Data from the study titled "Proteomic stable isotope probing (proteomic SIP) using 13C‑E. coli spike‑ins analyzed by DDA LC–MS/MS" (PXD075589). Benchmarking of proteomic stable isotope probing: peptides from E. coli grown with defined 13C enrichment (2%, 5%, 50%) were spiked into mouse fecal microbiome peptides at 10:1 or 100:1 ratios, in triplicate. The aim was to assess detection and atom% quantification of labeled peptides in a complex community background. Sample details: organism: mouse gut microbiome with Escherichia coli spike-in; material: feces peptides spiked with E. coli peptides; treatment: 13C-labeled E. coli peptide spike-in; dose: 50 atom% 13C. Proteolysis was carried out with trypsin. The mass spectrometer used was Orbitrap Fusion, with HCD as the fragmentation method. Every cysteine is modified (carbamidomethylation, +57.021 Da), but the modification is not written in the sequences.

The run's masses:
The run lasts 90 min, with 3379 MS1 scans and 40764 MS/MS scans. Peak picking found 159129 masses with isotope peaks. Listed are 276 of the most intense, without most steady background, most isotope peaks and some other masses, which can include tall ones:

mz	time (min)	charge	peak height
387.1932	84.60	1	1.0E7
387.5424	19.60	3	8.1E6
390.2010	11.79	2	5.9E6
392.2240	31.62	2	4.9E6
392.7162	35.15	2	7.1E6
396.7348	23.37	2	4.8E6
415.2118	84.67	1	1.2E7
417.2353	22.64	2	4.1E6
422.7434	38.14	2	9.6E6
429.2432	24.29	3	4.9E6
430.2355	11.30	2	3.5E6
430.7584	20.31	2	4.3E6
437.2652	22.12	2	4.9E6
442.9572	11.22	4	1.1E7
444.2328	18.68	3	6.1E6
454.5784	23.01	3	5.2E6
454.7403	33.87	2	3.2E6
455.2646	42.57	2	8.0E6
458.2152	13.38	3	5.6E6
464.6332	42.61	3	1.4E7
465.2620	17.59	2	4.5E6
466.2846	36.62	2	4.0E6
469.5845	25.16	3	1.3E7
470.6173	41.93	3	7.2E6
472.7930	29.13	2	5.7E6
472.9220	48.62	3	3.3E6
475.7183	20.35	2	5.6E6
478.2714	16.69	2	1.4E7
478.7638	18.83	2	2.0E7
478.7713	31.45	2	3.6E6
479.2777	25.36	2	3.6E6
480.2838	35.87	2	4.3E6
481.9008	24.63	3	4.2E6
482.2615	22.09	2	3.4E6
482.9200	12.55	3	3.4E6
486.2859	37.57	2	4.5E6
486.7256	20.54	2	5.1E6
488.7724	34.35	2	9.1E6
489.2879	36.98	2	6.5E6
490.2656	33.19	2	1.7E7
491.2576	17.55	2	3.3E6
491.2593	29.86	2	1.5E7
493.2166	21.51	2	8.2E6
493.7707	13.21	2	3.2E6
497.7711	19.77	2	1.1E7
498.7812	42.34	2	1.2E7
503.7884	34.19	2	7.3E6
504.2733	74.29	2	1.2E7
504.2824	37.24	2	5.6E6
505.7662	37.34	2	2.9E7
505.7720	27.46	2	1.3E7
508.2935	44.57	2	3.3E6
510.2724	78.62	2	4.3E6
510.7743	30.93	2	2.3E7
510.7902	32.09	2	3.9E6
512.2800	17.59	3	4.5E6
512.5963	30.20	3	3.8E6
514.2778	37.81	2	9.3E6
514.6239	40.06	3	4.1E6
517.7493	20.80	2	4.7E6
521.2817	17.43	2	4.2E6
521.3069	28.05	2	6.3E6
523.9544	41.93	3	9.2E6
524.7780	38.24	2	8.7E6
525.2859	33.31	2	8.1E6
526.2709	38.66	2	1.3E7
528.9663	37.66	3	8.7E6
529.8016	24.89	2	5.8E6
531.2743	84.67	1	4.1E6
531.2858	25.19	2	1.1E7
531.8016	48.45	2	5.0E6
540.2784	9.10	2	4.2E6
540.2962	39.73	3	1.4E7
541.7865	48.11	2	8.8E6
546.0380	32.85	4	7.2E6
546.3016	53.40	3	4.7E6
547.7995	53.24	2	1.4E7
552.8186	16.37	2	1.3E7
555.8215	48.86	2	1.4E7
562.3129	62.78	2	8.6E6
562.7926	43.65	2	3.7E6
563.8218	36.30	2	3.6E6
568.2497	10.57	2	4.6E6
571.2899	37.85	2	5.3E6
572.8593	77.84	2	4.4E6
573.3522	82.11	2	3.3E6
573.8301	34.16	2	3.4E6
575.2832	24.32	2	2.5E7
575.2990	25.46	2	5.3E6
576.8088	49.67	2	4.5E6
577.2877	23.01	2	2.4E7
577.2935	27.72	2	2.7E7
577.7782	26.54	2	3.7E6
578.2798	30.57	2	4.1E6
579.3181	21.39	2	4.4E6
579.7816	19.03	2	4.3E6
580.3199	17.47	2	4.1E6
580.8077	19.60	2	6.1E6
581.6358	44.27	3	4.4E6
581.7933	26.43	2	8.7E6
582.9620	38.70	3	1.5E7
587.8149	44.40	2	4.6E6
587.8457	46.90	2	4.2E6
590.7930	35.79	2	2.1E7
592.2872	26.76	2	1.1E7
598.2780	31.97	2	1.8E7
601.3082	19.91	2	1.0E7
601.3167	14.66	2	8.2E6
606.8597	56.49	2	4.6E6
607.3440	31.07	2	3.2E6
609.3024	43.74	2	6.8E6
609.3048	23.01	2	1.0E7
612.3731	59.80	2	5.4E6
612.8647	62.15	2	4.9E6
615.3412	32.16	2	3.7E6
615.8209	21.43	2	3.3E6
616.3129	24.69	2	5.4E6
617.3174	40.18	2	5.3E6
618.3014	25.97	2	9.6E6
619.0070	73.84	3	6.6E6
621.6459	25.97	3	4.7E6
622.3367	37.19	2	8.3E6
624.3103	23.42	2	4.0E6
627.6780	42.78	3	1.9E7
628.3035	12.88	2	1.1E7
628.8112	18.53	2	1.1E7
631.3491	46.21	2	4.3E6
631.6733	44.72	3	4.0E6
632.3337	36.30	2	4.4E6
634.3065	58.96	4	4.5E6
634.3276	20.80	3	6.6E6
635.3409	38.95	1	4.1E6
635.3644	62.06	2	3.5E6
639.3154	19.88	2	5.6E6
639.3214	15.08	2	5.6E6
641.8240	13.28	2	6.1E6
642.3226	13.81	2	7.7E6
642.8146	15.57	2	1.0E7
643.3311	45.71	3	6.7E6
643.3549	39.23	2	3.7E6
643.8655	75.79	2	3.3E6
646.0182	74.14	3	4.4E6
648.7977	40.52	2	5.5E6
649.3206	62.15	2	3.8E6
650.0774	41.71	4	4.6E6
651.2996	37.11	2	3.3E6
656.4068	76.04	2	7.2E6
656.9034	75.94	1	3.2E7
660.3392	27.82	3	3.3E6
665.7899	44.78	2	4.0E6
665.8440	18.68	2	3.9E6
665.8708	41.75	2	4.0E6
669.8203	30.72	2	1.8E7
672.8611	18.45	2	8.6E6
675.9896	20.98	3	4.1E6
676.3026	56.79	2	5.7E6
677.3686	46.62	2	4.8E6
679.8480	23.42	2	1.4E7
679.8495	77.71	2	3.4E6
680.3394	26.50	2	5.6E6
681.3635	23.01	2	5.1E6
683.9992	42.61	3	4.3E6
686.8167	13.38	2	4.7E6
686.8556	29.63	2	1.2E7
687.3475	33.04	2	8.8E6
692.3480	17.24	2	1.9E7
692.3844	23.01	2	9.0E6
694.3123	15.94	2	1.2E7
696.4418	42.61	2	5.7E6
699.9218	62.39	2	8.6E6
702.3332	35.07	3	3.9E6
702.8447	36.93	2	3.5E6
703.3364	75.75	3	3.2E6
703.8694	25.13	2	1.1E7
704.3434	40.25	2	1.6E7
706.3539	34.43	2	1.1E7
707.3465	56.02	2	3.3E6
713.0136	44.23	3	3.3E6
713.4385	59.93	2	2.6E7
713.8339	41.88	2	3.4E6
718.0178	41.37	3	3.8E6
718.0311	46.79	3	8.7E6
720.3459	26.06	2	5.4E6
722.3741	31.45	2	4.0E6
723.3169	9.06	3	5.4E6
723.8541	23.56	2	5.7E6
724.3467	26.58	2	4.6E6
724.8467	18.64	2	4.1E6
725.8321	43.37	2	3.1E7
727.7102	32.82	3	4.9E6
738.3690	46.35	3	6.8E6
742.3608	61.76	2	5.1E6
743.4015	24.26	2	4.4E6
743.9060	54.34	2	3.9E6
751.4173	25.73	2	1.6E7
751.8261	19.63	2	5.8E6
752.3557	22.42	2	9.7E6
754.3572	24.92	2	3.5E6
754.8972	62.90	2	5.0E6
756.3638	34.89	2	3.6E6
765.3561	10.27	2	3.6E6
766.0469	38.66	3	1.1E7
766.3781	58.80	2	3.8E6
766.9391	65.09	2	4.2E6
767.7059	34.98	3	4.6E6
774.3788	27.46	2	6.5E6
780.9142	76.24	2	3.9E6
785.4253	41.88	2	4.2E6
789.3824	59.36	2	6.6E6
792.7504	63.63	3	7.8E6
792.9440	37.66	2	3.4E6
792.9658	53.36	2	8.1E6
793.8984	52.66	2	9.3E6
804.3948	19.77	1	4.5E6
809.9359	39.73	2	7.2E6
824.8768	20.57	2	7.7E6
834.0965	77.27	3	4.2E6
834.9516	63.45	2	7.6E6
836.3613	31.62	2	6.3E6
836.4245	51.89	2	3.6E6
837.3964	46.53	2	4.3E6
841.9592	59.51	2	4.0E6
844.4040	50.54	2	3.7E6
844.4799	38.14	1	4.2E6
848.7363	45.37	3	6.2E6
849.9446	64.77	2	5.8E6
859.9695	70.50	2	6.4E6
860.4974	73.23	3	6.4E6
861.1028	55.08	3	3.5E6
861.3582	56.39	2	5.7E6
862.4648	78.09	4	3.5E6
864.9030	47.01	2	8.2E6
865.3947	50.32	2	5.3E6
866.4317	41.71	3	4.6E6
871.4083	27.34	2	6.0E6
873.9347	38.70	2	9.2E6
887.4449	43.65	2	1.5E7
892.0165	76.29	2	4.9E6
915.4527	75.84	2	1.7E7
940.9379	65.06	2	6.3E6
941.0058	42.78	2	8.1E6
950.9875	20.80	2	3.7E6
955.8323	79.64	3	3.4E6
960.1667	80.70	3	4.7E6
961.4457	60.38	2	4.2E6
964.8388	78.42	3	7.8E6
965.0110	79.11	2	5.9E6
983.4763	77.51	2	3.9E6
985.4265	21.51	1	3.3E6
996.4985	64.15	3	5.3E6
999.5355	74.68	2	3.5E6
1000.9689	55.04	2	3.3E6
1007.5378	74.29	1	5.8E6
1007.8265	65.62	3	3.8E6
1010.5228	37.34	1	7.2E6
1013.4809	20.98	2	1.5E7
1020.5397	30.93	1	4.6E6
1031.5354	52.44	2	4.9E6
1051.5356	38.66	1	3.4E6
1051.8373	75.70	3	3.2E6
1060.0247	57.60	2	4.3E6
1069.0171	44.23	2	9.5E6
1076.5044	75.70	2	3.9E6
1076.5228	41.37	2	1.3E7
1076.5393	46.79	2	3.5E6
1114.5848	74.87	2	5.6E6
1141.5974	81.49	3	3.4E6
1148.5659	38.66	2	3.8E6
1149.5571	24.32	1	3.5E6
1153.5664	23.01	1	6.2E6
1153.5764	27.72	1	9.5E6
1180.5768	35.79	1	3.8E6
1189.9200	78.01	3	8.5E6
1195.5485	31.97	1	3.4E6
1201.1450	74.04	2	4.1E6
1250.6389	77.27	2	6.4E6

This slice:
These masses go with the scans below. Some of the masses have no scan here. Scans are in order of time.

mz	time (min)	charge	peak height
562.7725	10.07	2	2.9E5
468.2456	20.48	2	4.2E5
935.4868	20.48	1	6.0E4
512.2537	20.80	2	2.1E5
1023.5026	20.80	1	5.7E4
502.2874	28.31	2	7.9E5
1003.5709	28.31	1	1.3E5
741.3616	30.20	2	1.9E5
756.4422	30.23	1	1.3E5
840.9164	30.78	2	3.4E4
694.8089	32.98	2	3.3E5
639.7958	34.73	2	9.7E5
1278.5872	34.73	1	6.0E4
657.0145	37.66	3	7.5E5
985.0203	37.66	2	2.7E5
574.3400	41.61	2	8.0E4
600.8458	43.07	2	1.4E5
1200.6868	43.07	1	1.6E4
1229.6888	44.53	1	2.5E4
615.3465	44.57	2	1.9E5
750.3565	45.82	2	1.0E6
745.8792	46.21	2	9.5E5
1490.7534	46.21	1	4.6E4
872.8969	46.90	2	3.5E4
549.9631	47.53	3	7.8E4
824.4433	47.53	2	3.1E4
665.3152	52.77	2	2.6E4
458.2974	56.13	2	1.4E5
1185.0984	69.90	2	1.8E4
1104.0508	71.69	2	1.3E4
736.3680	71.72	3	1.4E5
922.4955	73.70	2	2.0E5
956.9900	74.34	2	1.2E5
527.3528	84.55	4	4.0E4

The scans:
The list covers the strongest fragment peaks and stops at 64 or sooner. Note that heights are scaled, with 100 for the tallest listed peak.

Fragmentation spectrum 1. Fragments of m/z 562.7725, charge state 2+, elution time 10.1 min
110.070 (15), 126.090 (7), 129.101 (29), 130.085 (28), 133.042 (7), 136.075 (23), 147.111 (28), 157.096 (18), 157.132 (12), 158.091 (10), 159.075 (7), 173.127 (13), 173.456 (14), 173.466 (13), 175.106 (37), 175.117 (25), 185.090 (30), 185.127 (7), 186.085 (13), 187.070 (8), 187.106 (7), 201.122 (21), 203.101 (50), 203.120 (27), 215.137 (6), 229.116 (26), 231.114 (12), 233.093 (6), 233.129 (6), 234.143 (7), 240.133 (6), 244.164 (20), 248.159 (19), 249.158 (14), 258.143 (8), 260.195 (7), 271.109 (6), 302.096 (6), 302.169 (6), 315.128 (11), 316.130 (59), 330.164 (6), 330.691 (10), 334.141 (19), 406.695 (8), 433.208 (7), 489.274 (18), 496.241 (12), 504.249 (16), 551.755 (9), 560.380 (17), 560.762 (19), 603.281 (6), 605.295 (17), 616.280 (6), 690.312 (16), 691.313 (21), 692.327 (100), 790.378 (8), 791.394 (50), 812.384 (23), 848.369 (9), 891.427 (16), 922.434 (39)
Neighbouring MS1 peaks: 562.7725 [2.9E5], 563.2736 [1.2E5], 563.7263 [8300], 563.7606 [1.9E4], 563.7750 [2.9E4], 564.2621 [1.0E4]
Candidate sequences:
1. TTMVSTSQNR, 0.99
Annotation: {"692.327": "y6", "316.130": "b3-H2O", "791.394": "y7", "203.101": "b2", "922.434": "y8", "175.106": "a2", "185.090": "b2-H2O", "203.120": "internal-MV-CO", "175.117": "y1", "334.141": "b3", "605.295": "y5", "690.312": "b7-H2O", "504.249": "y4", "231.114": "internal-MV", "158.091": "y1-NH3", "433.208": "b4", "187.106": "internal-VS", "603.281": "b6-H2O", "233.093": "internal-TM"}

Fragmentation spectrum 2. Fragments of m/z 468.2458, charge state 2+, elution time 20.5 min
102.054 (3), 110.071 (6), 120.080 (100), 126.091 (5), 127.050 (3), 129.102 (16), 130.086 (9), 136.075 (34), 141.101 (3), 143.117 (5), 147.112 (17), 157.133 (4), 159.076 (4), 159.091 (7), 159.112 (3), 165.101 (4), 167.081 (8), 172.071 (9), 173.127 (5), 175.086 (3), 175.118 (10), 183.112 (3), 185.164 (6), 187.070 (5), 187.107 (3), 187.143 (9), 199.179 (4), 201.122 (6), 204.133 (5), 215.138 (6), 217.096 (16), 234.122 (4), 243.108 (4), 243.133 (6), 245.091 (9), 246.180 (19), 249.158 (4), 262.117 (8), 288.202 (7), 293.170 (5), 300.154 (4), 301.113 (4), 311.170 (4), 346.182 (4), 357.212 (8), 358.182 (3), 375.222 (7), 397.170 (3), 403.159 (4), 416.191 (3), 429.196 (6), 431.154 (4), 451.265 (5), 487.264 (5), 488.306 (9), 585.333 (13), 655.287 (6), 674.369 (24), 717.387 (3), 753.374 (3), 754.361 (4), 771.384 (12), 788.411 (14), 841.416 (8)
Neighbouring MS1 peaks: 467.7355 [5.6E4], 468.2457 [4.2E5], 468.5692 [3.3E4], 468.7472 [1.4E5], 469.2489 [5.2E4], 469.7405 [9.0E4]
Candidate sequences:
1. FNGEIEVK, 0.99
Annotation: {"120.080": "immonium F", "674.369": "y6", "246.180": "y2", "147.112": "y1", "129.102": "y1-H2O", "788.411": "y7", "771.384": "y7-NH3", "172.071": "internal-NG", "245.091": "b2-NH3", "488.306": "y4", "130.086": "y1-NH3", "262.117": "b2", "357.212": "y3-H2O", "375.222": "y3", "429.196": "internal-GEIE", "243.133": "internal-EI", "215.138": "internal-EI-CO", "187.070": "internal-GE", "234.122": "a2", "159.076": "internal-GE-CO", "301.113": "internal-NGE", "300.154": "internal-GEI", "431.154": "b4-NH3", "102.054": "immonium E"}

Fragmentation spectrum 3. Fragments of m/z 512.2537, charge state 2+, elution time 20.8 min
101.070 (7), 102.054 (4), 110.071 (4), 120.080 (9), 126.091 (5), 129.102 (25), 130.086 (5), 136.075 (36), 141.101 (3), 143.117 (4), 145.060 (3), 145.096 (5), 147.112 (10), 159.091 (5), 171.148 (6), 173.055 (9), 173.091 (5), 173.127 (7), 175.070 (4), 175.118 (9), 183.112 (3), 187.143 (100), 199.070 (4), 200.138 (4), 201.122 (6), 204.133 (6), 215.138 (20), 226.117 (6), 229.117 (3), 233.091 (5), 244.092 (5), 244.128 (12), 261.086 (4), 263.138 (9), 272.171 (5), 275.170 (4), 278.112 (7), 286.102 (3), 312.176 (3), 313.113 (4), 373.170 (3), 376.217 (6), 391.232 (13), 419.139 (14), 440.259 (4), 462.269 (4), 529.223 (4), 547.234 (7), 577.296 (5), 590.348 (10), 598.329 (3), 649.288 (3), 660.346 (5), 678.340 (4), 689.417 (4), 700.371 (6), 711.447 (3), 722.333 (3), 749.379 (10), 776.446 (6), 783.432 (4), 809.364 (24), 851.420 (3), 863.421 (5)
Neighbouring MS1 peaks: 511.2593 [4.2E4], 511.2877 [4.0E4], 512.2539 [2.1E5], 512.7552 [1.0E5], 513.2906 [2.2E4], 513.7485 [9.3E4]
Candidate sequences:
1. TISSEDKPF, 0.95
Annotation: {"187.143": "a2", "809.364": "y7", "215.138": "b2", "419.139": "internal-SSED", "391.232": "y3", "263.138": "y2", "120.080": "immonium F", "102.054": "immonium E", "722.333": "y6", "373.170": "internal-EDK"}

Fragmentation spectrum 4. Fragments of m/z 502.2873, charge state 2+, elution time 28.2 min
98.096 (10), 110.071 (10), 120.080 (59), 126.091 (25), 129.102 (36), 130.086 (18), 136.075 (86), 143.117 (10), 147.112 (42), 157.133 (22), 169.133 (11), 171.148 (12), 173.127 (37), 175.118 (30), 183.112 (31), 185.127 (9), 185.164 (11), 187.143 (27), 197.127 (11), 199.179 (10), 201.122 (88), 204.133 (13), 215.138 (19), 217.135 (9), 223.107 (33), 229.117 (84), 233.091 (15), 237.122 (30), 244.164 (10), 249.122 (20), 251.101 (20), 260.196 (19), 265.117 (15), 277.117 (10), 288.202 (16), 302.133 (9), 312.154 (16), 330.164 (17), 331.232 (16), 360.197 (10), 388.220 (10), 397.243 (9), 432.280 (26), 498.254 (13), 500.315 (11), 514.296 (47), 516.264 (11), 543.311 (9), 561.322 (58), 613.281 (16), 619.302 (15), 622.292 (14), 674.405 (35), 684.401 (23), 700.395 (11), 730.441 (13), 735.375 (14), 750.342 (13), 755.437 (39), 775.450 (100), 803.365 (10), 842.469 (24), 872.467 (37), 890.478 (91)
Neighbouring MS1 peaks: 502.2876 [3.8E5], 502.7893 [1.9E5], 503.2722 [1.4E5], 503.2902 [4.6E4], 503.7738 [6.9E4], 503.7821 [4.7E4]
Candidate sequences:
1. IDTIETAIK, 0.99
Annotation: {"775.450": "y7", "890.478": "y8", "201.122": "a2", "229.117": "b2", "561.322": "y5", "147.112": "y1", "872.467": "y8-H2O", "129.102": "y1-H2O", "674.405": "y6", "187.143": "internal-TI-CO", "432.280": "y4", "157.133": "internal-AI-CO", "260.196": "y2", "215.138": "internal-TI", "130.086": "y1-NH3", "330.164": "b3", "331.232": "y3", "312.154": "b3-H2O", "197.127": "internal-TI-H2O", "543.311": "y5-H2O", "185.127": "internal-AI", "302.133": "internal-ETA"}

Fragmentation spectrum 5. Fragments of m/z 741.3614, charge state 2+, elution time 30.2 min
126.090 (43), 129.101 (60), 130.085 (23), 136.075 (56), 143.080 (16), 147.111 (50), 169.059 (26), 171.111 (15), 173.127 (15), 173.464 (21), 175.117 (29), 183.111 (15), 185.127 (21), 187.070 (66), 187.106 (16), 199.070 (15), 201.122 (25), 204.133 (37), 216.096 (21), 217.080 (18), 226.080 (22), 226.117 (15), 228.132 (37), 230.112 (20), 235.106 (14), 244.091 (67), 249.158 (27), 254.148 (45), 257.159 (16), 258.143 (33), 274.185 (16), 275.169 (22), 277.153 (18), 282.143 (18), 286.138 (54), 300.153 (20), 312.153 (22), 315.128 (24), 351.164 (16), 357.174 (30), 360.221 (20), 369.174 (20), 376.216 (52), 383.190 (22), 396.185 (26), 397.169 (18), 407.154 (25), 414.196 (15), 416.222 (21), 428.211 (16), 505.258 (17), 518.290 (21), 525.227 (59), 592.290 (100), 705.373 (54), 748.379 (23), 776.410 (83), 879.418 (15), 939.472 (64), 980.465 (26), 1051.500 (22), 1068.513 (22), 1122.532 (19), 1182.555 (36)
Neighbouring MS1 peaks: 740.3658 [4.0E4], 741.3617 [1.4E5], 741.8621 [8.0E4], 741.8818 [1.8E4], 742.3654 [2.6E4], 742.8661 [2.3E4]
Candidate sequences:
1. EGINEYAISETQK, 0.99
Annotation: {"592.290": "y5", "776.410": "y7", "244.091": "internal-NE", "187.070": "b2", "939.472": "y8", "129.101": "y1-H2O", "525.227": "b5-H2O", "136.075": "immonium Y", "705.373": "y6", "376.216": "y3", "147.111": "y1", "228.132": "internal-IN", "1182.555": "y10", "258.143": "y2-NH3", "357.174": "internal-INE", "169.059": "b2-H2O", "396.185": "b4-H2O", "201.122": "internal-IS", "407.154": "internal-NEY", "130.085": "y1-NH3", "1068.513": "y9", "226.080": "internal-NE-H2O", "275.169": "y2", "216.096": "internal-NE-CO", "185.127": "internal-AI", "230.112": "internal-TQ", "300.153": "b3", "217.080": "internal-SE", "397.169": "b4-NH3", "282.143": "b3-H2O", "505.258": "y4", "257.159": "y2-H2O", "414.196": "b4", "199.070": "internal-SE-H2O", "171.111": "internal-GI", "173.127": "internal-IS-CO", "183.111": "internal-IS-H2O", "235.106": "internal-YA"}

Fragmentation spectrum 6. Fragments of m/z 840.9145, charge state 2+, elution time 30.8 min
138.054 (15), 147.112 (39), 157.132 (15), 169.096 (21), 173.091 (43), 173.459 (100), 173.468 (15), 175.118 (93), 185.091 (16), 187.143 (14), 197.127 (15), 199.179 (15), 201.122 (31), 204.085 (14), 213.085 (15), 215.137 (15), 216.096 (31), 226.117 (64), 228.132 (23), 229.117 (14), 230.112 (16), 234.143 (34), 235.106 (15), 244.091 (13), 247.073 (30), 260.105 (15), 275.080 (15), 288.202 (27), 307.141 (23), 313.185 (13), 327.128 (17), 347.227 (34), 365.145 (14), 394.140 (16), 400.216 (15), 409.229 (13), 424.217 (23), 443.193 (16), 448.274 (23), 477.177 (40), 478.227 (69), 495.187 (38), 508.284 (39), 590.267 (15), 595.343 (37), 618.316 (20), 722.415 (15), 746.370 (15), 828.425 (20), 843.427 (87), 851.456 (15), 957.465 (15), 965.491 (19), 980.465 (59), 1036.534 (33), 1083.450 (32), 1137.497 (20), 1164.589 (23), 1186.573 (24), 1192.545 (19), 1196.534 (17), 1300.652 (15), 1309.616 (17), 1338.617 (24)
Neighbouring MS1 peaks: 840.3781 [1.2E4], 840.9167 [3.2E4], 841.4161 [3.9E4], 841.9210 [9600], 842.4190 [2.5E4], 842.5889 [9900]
Candidate sequences:
1. TATNEQANETIGYIR, 0.99
Annotation: {"175.118": "y1", "173.091": "b2", "508.284": "y4", "1036.534": "y9", "288.202": "y2", "1164.589": "y10", "965.491": "y8", "722.415": "y6", "851.456": "y7"}

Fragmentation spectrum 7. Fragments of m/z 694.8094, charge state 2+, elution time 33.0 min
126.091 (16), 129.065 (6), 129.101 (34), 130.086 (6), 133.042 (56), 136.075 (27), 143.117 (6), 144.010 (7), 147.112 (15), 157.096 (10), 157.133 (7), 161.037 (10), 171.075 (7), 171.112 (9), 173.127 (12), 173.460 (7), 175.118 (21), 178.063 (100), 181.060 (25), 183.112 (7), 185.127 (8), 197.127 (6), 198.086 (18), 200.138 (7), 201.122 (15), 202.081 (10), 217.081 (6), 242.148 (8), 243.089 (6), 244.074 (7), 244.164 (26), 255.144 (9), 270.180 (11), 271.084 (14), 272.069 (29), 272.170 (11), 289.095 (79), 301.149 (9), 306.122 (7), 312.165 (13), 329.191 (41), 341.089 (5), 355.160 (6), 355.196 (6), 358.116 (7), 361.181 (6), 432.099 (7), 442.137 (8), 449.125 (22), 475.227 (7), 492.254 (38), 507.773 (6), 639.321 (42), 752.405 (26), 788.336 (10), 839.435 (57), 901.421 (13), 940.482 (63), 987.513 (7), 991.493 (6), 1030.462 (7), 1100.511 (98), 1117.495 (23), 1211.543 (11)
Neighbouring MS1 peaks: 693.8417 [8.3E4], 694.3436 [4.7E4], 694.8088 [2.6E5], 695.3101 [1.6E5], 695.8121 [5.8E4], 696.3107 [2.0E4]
Candidate sequences:
1. CQCTSLFYGPR, 0.99
Annotation: {"1100.511": "y9", "289.095": "b2", "940.482": "y8", "839.435": "y7", "133.042": "a1", "639.321": "y5", "329.191": "y3", "492.254": "y4", "272.069": "b2-NH3", "136.075": "immonium Y", "752.405": "y6", "449.125": "b3", "175.118": "y1", "201.122": "internal-SL", "271.084": "b2-H2O", "312.165": "y3-NH3", "173.127": "internal-SL-CO", "1211.543": "y10-NH3", "272.170": "y2", "255.144": "y2-NH3", "183.112": "internal-SL-H2O", "475.227": "y4-NH3", "432.099": "b3-NH3"}

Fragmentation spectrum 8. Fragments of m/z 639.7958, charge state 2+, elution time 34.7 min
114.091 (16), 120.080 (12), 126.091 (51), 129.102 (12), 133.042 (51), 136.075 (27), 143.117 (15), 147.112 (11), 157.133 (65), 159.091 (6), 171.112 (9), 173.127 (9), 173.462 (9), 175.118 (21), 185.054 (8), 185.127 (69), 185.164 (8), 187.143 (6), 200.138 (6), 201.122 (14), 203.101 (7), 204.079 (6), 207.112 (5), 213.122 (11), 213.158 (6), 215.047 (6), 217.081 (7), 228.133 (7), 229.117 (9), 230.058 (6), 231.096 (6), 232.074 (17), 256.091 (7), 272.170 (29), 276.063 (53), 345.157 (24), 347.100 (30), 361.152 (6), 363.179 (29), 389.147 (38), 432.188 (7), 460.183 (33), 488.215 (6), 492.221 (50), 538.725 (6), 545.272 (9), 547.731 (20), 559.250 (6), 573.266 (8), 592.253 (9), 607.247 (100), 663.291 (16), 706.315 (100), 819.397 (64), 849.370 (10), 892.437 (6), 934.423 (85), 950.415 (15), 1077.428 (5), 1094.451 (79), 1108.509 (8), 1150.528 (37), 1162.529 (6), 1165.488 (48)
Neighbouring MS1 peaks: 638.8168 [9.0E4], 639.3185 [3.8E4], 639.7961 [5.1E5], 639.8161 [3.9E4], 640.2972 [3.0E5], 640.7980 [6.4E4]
Candidate sequences:
1. IACDLVDEGHK and a sodium ion in place of a proton (+21.982 Da), position not fixed by the fragments, 0.90
Annotation: {"607.247": "y5", "706.315": "y6", "934.423": "y8", "1094.451": "y9", "185.127": "b2", "157.133": "a2", "819.397": "y7", "276.063": "internal-CD", "133.042": "immonium C(cam)", "492.221": "y4", "1165.488": "y10", "389.147": "internal-CDL", "460.183": "b4", "347.100": "internal-ACD", "345.157": "b3", "547.731": "y9++", "232.074": "internal-AC", "201.122": "internal-DL-CO", "129.102": "y1-H2O", "147.112": "y1", "545.272": "a5", "229.117": "internal-DL", "573.266": "b5", "185.164": "internal-LV-CO", "432.188": "a4", "538.725": "y9-H2O++", "488.215": "internal-CDLV", "204.079": "internal-AC-CO", "213.158": "internal-LV", "1077.428": "y9-NH3"}

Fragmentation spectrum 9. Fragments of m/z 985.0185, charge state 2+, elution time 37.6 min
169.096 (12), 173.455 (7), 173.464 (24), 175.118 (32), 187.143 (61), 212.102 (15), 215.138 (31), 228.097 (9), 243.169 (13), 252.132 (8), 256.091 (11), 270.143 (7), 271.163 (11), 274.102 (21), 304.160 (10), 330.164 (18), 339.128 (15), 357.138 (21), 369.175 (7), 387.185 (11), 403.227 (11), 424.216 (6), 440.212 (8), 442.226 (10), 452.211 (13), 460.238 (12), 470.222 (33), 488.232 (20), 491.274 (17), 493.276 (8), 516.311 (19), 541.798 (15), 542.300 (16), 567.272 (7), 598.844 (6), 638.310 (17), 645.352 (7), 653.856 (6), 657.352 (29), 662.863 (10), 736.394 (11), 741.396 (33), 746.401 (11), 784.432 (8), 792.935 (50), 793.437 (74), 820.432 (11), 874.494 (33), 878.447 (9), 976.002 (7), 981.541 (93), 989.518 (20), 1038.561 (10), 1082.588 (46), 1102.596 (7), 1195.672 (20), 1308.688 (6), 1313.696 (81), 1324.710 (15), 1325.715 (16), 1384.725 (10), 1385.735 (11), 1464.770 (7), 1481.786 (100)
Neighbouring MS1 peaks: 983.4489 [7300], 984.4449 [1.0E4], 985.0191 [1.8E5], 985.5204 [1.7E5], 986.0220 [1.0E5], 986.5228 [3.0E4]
Candidate sequences:
1. TLDGTPAPNIDKTELVER, 0.99
Annotation: {"1481.786": "y13", "1313.696": "y11", "187.143": "a2", "741.396": "y13++", "470.222": "b5-H2O", "874.494": "y7", "175.118": "y1", "215.138": "b2", "657.352": "y11++", "274.102": "internal-DGT", "989.518": "y8", "488.232": "b5", "516.311": "y4", "330.164": "b3", "638.310": "b7-H2O", "212.102": "internal-PN", "460.238": "a5", "169.096": "internal-PA", "387.185": "b4", "746.401": "y6", "256.091": "internal-DGT-H2O", "820.432": "y15++", "403.227": "y3", "1385.735": "y12 isotope", "1384.725": "y12", "304.160": "y2", "252.132": "internal-TPA-H2O", "493.276": "internal-PAPNI", "440.212": "internal-PNID", "369.175": "b4-H2O", "270.143": "internal-TPA", "1102.596": "y9", "567.272": "b6-H2O", "645.352": "y5", "976.002": "p-H2O++", "1464.770": "y13-NH3"}

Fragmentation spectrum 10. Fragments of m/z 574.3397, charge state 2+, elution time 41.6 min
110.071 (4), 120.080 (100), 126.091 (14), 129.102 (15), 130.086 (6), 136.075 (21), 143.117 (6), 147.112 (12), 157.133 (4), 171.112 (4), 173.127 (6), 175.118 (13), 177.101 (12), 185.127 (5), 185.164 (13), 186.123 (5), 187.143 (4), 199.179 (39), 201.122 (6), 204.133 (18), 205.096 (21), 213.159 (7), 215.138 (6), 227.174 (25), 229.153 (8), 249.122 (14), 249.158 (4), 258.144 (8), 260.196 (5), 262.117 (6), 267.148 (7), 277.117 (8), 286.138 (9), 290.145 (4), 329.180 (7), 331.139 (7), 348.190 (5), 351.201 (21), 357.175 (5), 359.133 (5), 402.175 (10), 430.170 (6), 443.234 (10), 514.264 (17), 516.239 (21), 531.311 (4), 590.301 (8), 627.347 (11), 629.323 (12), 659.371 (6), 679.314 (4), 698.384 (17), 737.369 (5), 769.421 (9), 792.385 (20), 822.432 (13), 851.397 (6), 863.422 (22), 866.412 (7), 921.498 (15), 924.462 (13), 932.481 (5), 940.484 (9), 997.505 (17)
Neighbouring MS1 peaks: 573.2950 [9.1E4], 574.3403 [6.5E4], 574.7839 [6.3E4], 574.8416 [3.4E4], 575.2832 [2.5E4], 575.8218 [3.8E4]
Candidate sequences:
1. LLVYQAAELK, 0.99
Annotation: {"199.179": "a2", "227.174": "b2", "136.075": "immonium Y", "921.498": "y8", "129.102": "y1-H2O", "822.432": "y7", "147.112": "y1", "130.086": "y1-NH3", "659.371": "y6", "260.196": "y2", "531.311": "y5"}

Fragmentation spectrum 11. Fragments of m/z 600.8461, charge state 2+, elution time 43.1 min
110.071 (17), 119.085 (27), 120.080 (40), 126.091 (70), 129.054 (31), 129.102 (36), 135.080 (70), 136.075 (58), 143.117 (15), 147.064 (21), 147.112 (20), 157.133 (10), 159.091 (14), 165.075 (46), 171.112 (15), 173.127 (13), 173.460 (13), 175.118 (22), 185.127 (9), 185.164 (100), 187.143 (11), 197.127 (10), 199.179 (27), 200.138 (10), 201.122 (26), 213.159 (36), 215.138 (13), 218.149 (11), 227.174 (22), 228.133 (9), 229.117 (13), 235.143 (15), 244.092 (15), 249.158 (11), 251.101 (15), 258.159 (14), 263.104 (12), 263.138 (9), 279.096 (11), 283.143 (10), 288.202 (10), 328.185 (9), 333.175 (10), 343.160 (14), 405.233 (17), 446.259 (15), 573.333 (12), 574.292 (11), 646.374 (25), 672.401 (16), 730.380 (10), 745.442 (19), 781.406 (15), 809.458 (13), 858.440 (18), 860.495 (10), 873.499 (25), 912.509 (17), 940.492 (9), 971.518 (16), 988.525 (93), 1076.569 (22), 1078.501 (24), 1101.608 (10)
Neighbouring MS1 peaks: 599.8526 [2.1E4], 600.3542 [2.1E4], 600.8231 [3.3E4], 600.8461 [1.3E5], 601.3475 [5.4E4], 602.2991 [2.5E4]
Candidate sequences:
1. VLDGAVTVLDAK, 0.99
Annotation: {"185.164": "a2", "988.525": "y10", "213.159": "b2", "129.102": "y1-H2O", "201.122": "y2-NH3", "646.374": "y6", "873.499": "y9", "147.112": "y1", "745.442": "y7", "244.092": "internal-DGA", "446.259": "y4", "343.160": "internal-DGAV", "218.149": "y2", "333.175": "y3", "1101.608": "y11", "200.138": "y2-H2O", "328.185": "b3", "228.133": "internal-GAV"}

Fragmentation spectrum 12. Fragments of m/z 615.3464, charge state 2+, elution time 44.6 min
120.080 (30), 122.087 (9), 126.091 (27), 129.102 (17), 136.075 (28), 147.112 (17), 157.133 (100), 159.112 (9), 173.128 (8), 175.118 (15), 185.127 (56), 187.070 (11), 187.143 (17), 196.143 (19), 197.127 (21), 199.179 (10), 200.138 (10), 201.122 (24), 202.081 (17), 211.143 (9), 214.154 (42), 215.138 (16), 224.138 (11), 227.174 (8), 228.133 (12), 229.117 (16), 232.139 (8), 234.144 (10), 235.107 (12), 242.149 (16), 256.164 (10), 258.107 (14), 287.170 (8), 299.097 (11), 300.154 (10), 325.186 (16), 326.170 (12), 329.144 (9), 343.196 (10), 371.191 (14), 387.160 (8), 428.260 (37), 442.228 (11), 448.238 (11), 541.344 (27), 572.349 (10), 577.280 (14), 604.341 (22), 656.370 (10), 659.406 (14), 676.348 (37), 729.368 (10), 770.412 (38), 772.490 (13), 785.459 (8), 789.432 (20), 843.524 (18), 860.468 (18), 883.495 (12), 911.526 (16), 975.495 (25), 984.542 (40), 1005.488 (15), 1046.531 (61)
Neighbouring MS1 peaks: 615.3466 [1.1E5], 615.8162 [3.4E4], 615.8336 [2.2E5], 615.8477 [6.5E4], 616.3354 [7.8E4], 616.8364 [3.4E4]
Candidate sequences:
1. SNNAALAQILSK, 0.90
Annotation: {"843.524": "y8", "129.102": "y1-H2O", "202.081": "b2", "147.112": "y1", "659.406": "y6", "772.490": "y7", "299.097": "b3-NH3", "234.144": "y2", "387.160": "b4"}

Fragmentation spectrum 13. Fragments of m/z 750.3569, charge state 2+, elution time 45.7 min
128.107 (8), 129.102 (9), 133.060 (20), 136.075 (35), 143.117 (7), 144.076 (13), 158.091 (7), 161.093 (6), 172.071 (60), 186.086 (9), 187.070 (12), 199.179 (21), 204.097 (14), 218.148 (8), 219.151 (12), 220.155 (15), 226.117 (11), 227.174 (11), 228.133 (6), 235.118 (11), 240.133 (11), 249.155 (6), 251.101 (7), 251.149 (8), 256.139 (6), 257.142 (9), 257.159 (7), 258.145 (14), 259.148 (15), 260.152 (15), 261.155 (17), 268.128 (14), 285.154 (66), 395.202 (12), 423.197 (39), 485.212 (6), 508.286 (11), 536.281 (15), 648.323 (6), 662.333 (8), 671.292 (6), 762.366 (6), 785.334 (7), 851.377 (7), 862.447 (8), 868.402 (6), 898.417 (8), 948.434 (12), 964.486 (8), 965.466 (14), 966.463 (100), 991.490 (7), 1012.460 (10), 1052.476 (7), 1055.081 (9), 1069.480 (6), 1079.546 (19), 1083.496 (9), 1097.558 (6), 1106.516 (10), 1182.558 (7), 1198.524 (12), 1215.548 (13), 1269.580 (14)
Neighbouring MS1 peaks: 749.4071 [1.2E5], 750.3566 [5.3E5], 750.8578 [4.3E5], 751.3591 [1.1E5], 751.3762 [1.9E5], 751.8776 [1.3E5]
Candidate sequences:
1. NGIYSPHWNLNAN, 0.99
Annotation: {"285.154": "b3", "172.071": "b2", "136.075": "immonium Y", "133.060": "y1", "204.097": "y2", "268.128": "b3-NH3", "1215.548": "y10", "144.076": "a2", "948.434": "y8-NH3", "187.070": "y2-NH3", "1198.524": "y10-NH3", "186.086": "y2-H2O", "257.159": "a3", "1052.476": "y9", "1182.558": "b10", "851.377": "y7-NH3", "648.323": "internal-PHWNL", "762.366": "internal-PHWNLN", "1069.480": "b9", "868.402": "y7", "485.212": "internal-YSPH"}

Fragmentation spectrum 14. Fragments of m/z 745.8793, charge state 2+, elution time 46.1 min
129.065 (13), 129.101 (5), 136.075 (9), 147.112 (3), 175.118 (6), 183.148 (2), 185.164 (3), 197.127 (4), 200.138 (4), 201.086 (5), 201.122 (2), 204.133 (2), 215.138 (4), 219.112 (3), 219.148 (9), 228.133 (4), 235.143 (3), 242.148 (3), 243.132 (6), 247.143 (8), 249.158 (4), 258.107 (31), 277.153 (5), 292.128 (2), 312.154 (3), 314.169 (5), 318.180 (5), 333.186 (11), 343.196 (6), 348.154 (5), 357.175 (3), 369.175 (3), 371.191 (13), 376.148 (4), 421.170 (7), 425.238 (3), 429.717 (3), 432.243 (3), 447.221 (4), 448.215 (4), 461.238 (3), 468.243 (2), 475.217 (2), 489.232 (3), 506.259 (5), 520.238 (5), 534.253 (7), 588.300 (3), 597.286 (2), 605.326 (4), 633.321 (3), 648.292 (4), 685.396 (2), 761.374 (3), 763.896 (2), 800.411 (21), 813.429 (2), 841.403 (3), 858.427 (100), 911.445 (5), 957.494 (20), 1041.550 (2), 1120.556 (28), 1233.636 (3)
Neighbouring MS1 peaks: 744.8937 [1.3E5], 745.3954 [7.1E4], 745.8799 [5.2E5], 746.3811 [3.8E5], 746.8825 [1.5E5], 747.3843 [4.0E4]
Candidate sequences:
1. GAEIYVPLAEDSAR, 0.99
Annotation: {"858.427": "y8", "258.107": "b3", "1120.556": "y10", "957.494": "y9", "129.065": "b2", "371.191": "b4", "333.186": "y3", "136.075": "immonium Y", "534.253": "b5", "175.118": "y1", "243.132": "internal-EI", "343.196": "a4", "201.086": "internal-AE", "506.259": "a5", "277.153": "internal-IY", "314.169": "internal-AEI", "215.138": "internal-EI-CO", "448.215": "y4", "197.127": "internal-VP", "648.292": "y6", "249.158": "internal-IY-CO", "605.326": "a6", "841.403": "y8-NH3", "429.717": "y8++", "633.321": "b6", "761.374": "y7", "1233.636": "y11"}
Further peaks fit a co-eluting peptide: VFAELQPGDVVEGK, charge 2, m/z 744.39; its peaks: y1 147.112, y2 204.133, b2 247.143, b3 318.180, y4 432.243, b4 447.221, y8 800.411, y10 1041.550

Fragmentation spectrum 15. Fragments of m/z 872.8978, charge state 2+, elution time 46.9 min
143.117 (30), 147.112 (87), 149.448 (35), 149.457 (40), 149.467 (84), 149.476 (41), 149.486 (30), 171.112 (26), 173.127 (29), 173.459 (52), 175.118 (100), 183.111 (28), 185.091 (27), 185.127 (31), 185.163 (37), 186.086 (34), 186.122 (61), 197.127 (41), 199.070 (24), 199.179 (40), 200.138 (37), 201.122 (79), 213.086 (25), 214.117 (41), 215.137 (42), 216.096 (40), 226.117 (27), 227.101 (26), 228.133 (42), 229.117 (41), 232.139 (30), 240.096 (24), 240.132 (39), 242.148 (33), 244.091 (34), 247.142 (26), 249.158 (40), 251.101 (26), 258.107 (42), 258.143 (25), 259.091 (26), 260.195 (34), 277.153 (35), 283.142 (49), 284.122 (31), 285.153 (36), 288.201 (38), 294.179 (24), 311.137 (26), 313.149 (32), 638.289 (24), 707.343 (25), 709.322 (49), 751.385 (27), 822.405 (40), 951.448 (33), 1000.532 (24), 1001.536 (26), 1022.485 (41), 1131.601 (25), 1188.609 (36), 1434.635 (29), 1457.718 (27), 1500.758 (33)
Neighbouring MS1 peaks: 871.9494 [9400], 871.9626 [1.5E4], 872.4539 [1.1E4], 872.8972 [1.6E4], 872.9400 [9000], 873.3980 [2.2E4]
Candidate sequences:
1. FYGPEEAEIAYNEGR, 0.99
Annotation: {"175.118": "y1", "283.142": "a2", "709.322": "y6", "1022.485": "y9", "822.405": "y7", "951.448": "y8", "232.139": "y2", "1434.635": "y13", "311.137": "b2", "638.289": "y5"}

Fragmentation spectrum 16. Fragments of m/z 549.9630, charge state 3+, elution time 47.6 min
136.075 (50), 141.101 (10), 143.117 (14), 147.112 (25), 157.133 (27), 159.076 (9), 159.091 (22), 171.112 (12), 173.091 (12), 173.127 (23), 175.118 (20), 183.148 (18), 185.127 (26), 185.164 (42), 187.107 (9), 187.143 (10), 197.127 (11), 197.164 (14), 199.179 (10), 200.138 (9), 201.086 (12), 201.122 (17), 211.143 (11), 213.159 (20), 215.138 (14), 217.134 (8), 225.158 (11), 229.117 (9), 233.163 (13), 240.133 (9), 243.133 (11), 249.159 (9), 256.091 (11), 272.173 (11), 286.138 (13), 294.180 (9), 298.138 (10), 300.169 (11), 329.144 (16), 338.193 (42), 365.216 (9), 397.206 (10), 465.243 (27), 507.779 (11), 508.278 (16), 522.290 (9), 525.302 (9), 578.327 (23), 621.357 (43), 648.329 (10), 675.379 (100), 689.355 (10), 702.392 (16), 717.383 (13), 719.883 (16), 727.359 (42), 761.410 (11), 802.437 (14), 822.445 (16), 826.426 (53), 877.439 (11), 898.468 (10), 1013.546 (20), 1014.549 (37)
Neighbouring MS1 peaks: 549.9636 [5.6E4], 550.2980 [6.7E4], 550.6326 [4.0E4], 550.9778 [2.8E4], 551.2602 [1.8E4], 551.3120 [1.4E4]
Candidate sequences:
1. ATEKPEAVFPLGNFK, 0.99
Annotation: {"675.379": "y6", "826.426": "b8", "338.193": "y6++", "727.359": "b7", "465.243": "y4", "147.112": "y1", "578.327": "y5", "822.445": "y7", "173.091": "b2", "298.138": "internal-PEA", "397.206": "internal-PEAV", "294.180": "y2"}

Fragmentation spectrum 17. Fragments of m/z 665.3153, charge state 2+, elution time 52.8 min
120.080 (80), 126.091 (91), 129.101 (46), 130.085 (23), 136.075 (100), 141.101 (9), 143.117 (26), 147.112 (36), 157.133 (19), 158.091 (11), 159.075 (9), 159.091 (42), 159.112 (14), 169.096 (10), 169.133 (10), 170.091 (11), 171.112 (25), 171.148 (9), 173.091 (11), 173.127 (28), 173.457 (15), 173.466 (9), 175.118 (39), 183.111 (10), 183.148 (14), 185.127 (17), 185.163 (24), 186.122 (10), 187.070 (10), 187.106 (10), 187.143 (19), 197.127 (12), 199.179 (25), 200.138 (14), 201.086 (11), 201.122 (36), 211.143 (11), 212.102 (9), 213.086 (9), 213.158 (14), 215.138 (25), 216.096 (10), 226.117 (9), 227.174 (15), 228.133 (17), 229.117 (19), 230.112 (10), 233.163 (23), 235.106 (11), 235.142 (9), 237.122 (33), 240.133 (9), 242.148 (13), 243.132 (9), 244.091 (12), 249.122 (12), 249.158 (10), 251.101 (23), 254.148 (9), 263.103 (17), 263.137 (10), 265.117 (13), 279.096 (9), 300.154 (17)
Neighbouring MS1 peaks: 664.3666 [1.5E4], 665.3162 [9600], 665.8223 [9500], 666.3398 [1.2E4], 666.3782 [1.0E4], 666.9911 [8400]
Candidate sequences:
1. TYFNWTDNIR, 0.60
Annotation: {"136.075": "immonium Y", "120.080": "immonium F", "159.091": "immonium W", "175.118": "y1", "237.122": "a2", "265.117": "b2", "158.091": "y1-NH3"}

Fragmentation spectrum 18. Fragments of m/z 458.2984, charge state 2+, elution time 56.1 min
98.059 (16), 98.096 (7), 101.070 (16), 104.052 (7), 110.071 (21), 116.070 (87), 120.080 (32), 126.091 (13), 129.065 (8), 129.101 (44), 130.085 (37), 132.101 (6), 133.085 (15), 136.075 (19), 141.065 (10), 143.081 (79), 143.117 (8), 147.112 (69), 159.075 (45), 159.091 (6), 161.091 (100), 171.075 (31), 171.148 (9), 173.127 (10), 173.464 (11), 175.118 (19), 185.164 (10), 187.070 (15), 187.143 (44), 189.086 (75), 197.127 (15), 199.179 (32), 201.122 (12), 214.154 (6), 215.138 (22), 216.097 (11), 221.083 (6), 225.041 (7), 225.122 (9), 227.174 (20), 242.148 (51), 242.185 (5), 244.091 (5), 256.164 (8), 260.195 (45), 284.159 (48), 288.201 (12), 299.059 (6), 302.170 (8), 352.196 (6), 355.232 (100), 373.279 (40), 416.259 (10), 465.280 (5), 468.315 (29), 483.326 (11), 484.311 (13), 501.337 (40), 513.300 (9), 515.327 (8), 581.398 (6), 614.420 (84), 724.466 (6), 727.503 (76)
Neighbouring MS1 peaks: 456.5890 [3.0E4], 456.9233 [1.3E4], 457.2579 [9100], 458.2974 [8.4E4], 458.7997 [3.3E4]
Candidate sequences:
1. STLLQLLK, 0.50
2. STLLQIIK, 0.50
Mass alone cannot separate the I and L versions.
Annotation for the first candidate: {"355.232": "internal-LLQ", "161.091": "a2", "614.420": "y5", "727.503": "y6", "189.086": "b2", "147.112": "y1", "242.148": "internal-LQ", "284.159": "b3-H2O", "260.195": "y2", "129.101": "y1-H2O", "187.143": "internal-TL-CO", "501.337": "y4", "373.279": "y3", "130.085": "y1-NH3", "199.179": "internal-LL-CO", "171.075": "b2-H2O", "468.315": "internal-LLQL", "215.138": "internal-TL", "227.174": "internal-LL", "101.070": "immonium Q", "197.127": "internal-TL-H2O", "484.311": "y4-NH3", "483.326": "y4-H2O", "302.170": "b3", "214.154": "internal-LQ-CO", "242.185": "y2-H2O"}

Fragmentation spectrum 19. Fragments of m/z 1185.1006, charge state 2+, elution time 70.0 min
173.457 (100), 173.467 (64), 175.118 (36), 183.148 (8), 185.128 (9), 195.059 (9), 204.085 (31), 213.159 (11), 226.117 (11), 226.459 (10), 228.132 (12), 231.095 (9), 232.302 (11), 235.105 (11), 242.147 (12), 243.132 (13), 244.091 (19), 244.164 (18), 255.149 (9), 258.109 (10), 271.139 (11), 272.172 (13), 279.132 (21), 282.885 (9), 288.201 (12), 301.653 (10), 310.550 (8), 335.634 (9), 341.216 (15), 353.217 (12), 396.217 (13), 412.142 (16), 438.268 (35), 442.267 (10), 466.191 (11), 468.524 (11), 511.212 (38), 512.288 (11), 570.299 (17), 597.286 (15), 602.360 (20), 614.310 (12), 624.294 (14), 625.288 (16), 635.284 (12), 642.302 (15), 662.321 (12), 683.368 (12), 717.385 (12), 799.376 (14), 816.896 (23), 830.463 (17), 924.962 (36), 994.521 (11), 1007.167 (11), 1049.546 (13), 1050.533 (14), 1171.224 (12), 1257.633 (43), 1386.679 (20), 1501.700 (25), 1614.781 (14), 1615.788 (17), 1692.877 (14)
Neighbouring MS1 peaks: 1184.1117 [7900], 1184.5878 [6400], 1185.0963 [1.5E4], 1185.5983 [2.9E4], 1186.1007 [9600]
Candidate sequences:
1. EEGNVILLDEPTNDIDVNTLR, 0.98
Annotation: {"1257.633": "y11", "511.212": "b5-H2O", "175.118": "y1", "1501.700": "y13", "1386.679": "y12", "602.360": "y5", "830.463": "y7", "1615.788": "y14 isotope", "412.142": "b4-H2O", "642.302": "b6", "1614.781": "y14", "624.294": "b6-H2O", "799.376": "y14-NH3++", "717.385": "y6", "614.310": "a6", "288.201": "y2", "271.139": "internal-GNV", "231.095": "a2"}

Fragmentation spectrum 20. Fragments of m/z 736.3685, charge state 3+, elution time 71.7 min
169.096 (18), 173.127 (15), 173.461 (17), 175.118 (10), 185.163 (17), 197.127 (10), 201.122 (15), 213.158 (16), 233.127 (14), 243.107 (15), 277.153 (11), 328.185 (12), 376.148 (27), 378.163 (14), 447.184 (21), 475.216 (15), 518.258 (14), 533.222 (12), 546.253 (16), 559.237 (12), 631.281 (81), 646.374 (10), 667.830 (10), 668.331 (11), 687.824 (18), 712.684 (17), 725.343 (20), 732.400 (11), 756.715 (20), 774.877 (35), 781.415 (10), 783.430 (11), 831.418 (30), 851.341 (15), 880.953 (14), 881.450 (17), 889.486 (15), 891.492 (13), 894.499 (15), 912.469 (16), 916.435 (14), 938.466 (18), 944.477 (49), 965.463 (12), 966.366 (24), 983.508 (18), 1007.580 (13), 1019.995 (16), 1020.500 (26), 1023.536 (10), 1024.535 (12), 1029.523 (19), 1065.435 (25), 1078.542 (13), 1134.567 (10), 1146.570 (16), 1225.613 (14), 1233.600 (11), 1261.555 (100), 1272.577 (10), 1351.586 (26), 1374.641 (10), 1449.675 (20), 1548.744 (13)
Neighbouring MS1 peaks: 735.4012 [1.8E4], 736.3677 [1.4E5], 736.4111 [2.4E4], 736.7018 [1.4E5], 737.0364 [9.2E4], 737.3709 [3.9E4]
Candidate sequences:
1. APYDVIVDTSYAEHAVESIK, 0.99
Annotation: {"774.877": "y14++", "831.418": "y15++", "376.148": "internal-PYD", "1020.500": "y18++ isotope", "447.184": "b4", "1449.675": "y13", "725.343": "y13++", "169.096": "b2", "938.466": "y17++", "983.508": "y9", "712.684": "y19+++", "881.450": "y16++ isotope", "912.469": "y8", "546.253": "b5", "1019.995": "y18++", "1146.570": "y10", "475.216": "internal-PYDV", "518.258": "a5", "378.163": "internal-YDV", "880.953": "y16++", "1548.744": "y14", "328.185": "internal-DVI", "783.430": "y7", "668.331": "y12++ isotope", "1233.600": "y11", "646.374": "y6", "667.830": "y12++"}

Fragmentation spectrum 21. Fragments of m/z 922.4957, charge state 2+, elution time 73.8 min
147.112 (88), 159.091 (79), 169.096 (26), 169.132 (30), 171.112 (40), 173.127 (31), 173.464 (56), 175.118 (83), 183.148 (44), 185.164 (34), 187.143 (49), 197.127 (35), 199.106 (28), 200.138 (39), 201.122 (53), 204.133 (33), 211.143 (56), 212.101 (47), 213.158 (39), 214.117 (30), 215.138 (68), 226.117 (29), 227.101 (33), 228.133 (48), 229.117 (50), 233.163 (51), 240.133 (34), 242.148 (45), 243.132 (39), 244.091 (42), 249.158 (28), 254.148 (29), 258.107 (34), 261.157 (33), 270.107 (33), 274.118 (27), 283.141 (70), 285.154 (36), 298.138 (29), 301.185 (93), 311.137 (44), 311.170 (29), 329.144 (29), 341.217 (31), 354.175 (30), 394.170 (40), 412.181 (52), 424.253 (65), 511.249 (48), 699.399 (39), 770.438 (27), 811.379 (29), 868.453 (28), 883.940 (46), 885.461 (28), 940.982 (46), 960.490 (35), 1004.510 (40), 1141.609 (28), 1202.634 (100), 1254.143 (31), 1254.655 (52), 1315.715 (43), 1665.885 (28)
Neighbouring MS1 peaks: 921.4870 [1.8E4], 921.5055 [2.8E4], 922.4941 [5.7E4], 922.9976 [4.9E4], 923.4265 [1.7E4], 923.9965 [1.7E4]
Candidate sequences:
1. EAGATVIGFIDAPEAALAK, 0.90
Annotation: {"1202.634": "y12", "147.112": "y1", "201.122": "y2-NH3", "412.181": "b5-H2O", "511.249": "b6-H2O", "311.137": "b4-H2O", "1315.715": "y13", "200.138": "y2-H2O", "699.399": "y7", "258.107": "b3", "298.138": "internal-APE", "329.144": "b4", "885.461": "y9", "770.438": "y8"}

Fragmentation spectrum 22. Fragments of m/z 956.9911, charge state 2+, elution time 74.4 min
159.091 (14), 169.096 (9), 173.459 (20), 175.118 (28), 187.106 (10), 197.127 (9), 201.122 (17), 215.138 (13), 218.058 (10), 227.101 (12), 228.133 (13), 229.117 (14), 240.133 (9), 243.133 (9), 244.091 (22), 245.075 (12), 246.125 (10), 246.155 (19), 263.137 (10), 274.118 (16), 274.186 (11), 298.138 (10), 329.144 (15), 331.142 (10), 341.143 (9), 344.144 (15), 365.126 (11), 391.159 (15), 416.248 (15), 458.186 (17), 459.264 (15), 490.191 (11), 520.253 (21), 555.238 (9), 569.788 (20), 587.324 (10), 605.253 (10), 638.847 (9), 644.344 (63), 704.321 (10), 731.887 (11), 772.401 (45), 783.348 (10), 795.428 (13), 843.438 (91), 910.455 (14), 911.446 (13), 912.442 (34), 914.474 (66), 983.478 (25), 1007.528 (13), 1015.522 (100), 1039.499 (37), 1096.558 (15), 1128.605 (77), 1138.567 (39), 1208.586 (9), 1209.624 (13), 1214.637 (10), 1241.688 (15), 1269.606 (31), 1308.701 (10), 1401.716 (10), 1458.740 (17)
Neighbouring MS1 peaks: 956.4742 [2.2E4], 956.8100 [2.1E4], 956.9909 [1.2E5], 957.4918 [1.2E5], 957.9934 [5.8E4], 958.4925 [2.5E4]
Candidate sequences:
1. DVNEFVIIAPDNYIYK, 0.90
Annotation: {"912.442": "y7", "983.478": "y8", "458.186": "b4", "1096.558": "y9", "329.144": "b3", "187.106": "a2", "704.321": "b6", "605.253": "b5"}

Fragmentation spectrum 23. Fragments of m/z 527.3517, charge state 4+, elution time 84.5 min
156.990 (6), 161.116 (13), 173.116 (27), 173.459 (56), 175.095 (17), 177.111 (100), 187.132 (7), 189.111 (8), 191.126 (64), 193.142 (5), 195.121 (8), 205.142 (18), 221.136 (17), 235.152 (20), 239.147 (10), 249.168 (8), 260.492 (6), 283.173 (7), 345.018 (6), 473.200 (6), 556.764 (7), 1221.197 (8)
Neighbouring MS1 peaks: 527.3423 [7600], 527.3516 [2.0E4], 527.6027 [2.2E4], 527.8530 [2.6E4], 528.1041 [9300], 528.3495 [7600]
Candidate sequences: no peptide assigned

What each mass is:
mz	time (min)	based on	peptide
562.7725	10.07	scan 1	TTMVSTSQNR
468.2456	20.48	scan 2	FNGEIEVK
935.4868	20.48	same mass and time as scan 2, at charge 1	FNGEIEVK
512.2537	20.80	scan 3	TISSEDKPF
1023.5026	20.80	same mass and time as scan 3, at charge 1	TISSEDKPF
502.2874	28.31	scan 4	IDTIETAIK
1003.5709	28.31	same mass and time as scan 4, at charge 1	IDTIETAIK
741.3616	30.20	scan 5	EGINEYAISETQK
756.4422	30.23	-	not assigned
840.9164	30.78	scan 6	TATNEQANETIGYIR
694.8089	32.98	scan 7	CQCTSLFYGPR
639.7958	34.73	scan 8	IACDLVDEGHK + a sodium ion in place of a proton (+21.982 Da) (site open)
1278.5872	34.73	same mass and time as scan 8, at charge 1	IACDLVDEGHK, carrying a sodium ion in place of a proton (+21.982 Da) at an undetermined site
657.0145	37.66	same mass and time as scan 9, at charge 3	TLDGTPAPNIDKTELVER
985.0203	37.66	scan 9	TLDGTPAPNIDKTELVER
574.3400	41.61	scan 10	LLVYQAAELK
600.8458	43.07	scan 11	VLDGAVTVLDAK
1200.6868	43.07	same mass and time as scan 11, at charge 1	VLDGAVTVLDAK
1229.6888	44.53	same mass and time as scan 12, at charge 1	SNNAALAQILSK
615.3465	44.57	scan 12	SNNAALAQILSK
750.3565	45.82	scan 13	NGIYSPHWNLNAN
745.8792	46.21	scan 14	GAEIYVPLAEDSAR
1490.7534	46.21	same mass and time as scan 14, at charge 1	GAEIYVPLAEDSAR
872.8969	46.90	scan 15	FYGPEEAEIAYNEGR
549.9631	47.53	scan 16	ATEKPEAVFPLGNFK
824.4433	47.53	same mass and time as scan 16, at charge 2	ATEKPEAVFPLGNFK
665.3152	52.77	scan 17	TYFNWTDNIR (uncertain)
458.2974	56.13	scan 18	STLLQLLK (I or L uncertain)
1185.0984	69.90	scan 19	EEGNVILLDEPTNDIDVNTLR
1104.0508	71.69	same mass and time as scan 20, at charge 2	APYDVIVDTSYAEHAVESIK
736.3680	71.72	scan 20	APYDVIVDTSYAEHAVESIK
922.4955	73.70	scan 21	EAGATVIGFIDAPEAALAK
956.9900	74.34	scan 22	DVNEFVIIAPDNYIYK
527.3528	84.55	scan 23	not assigned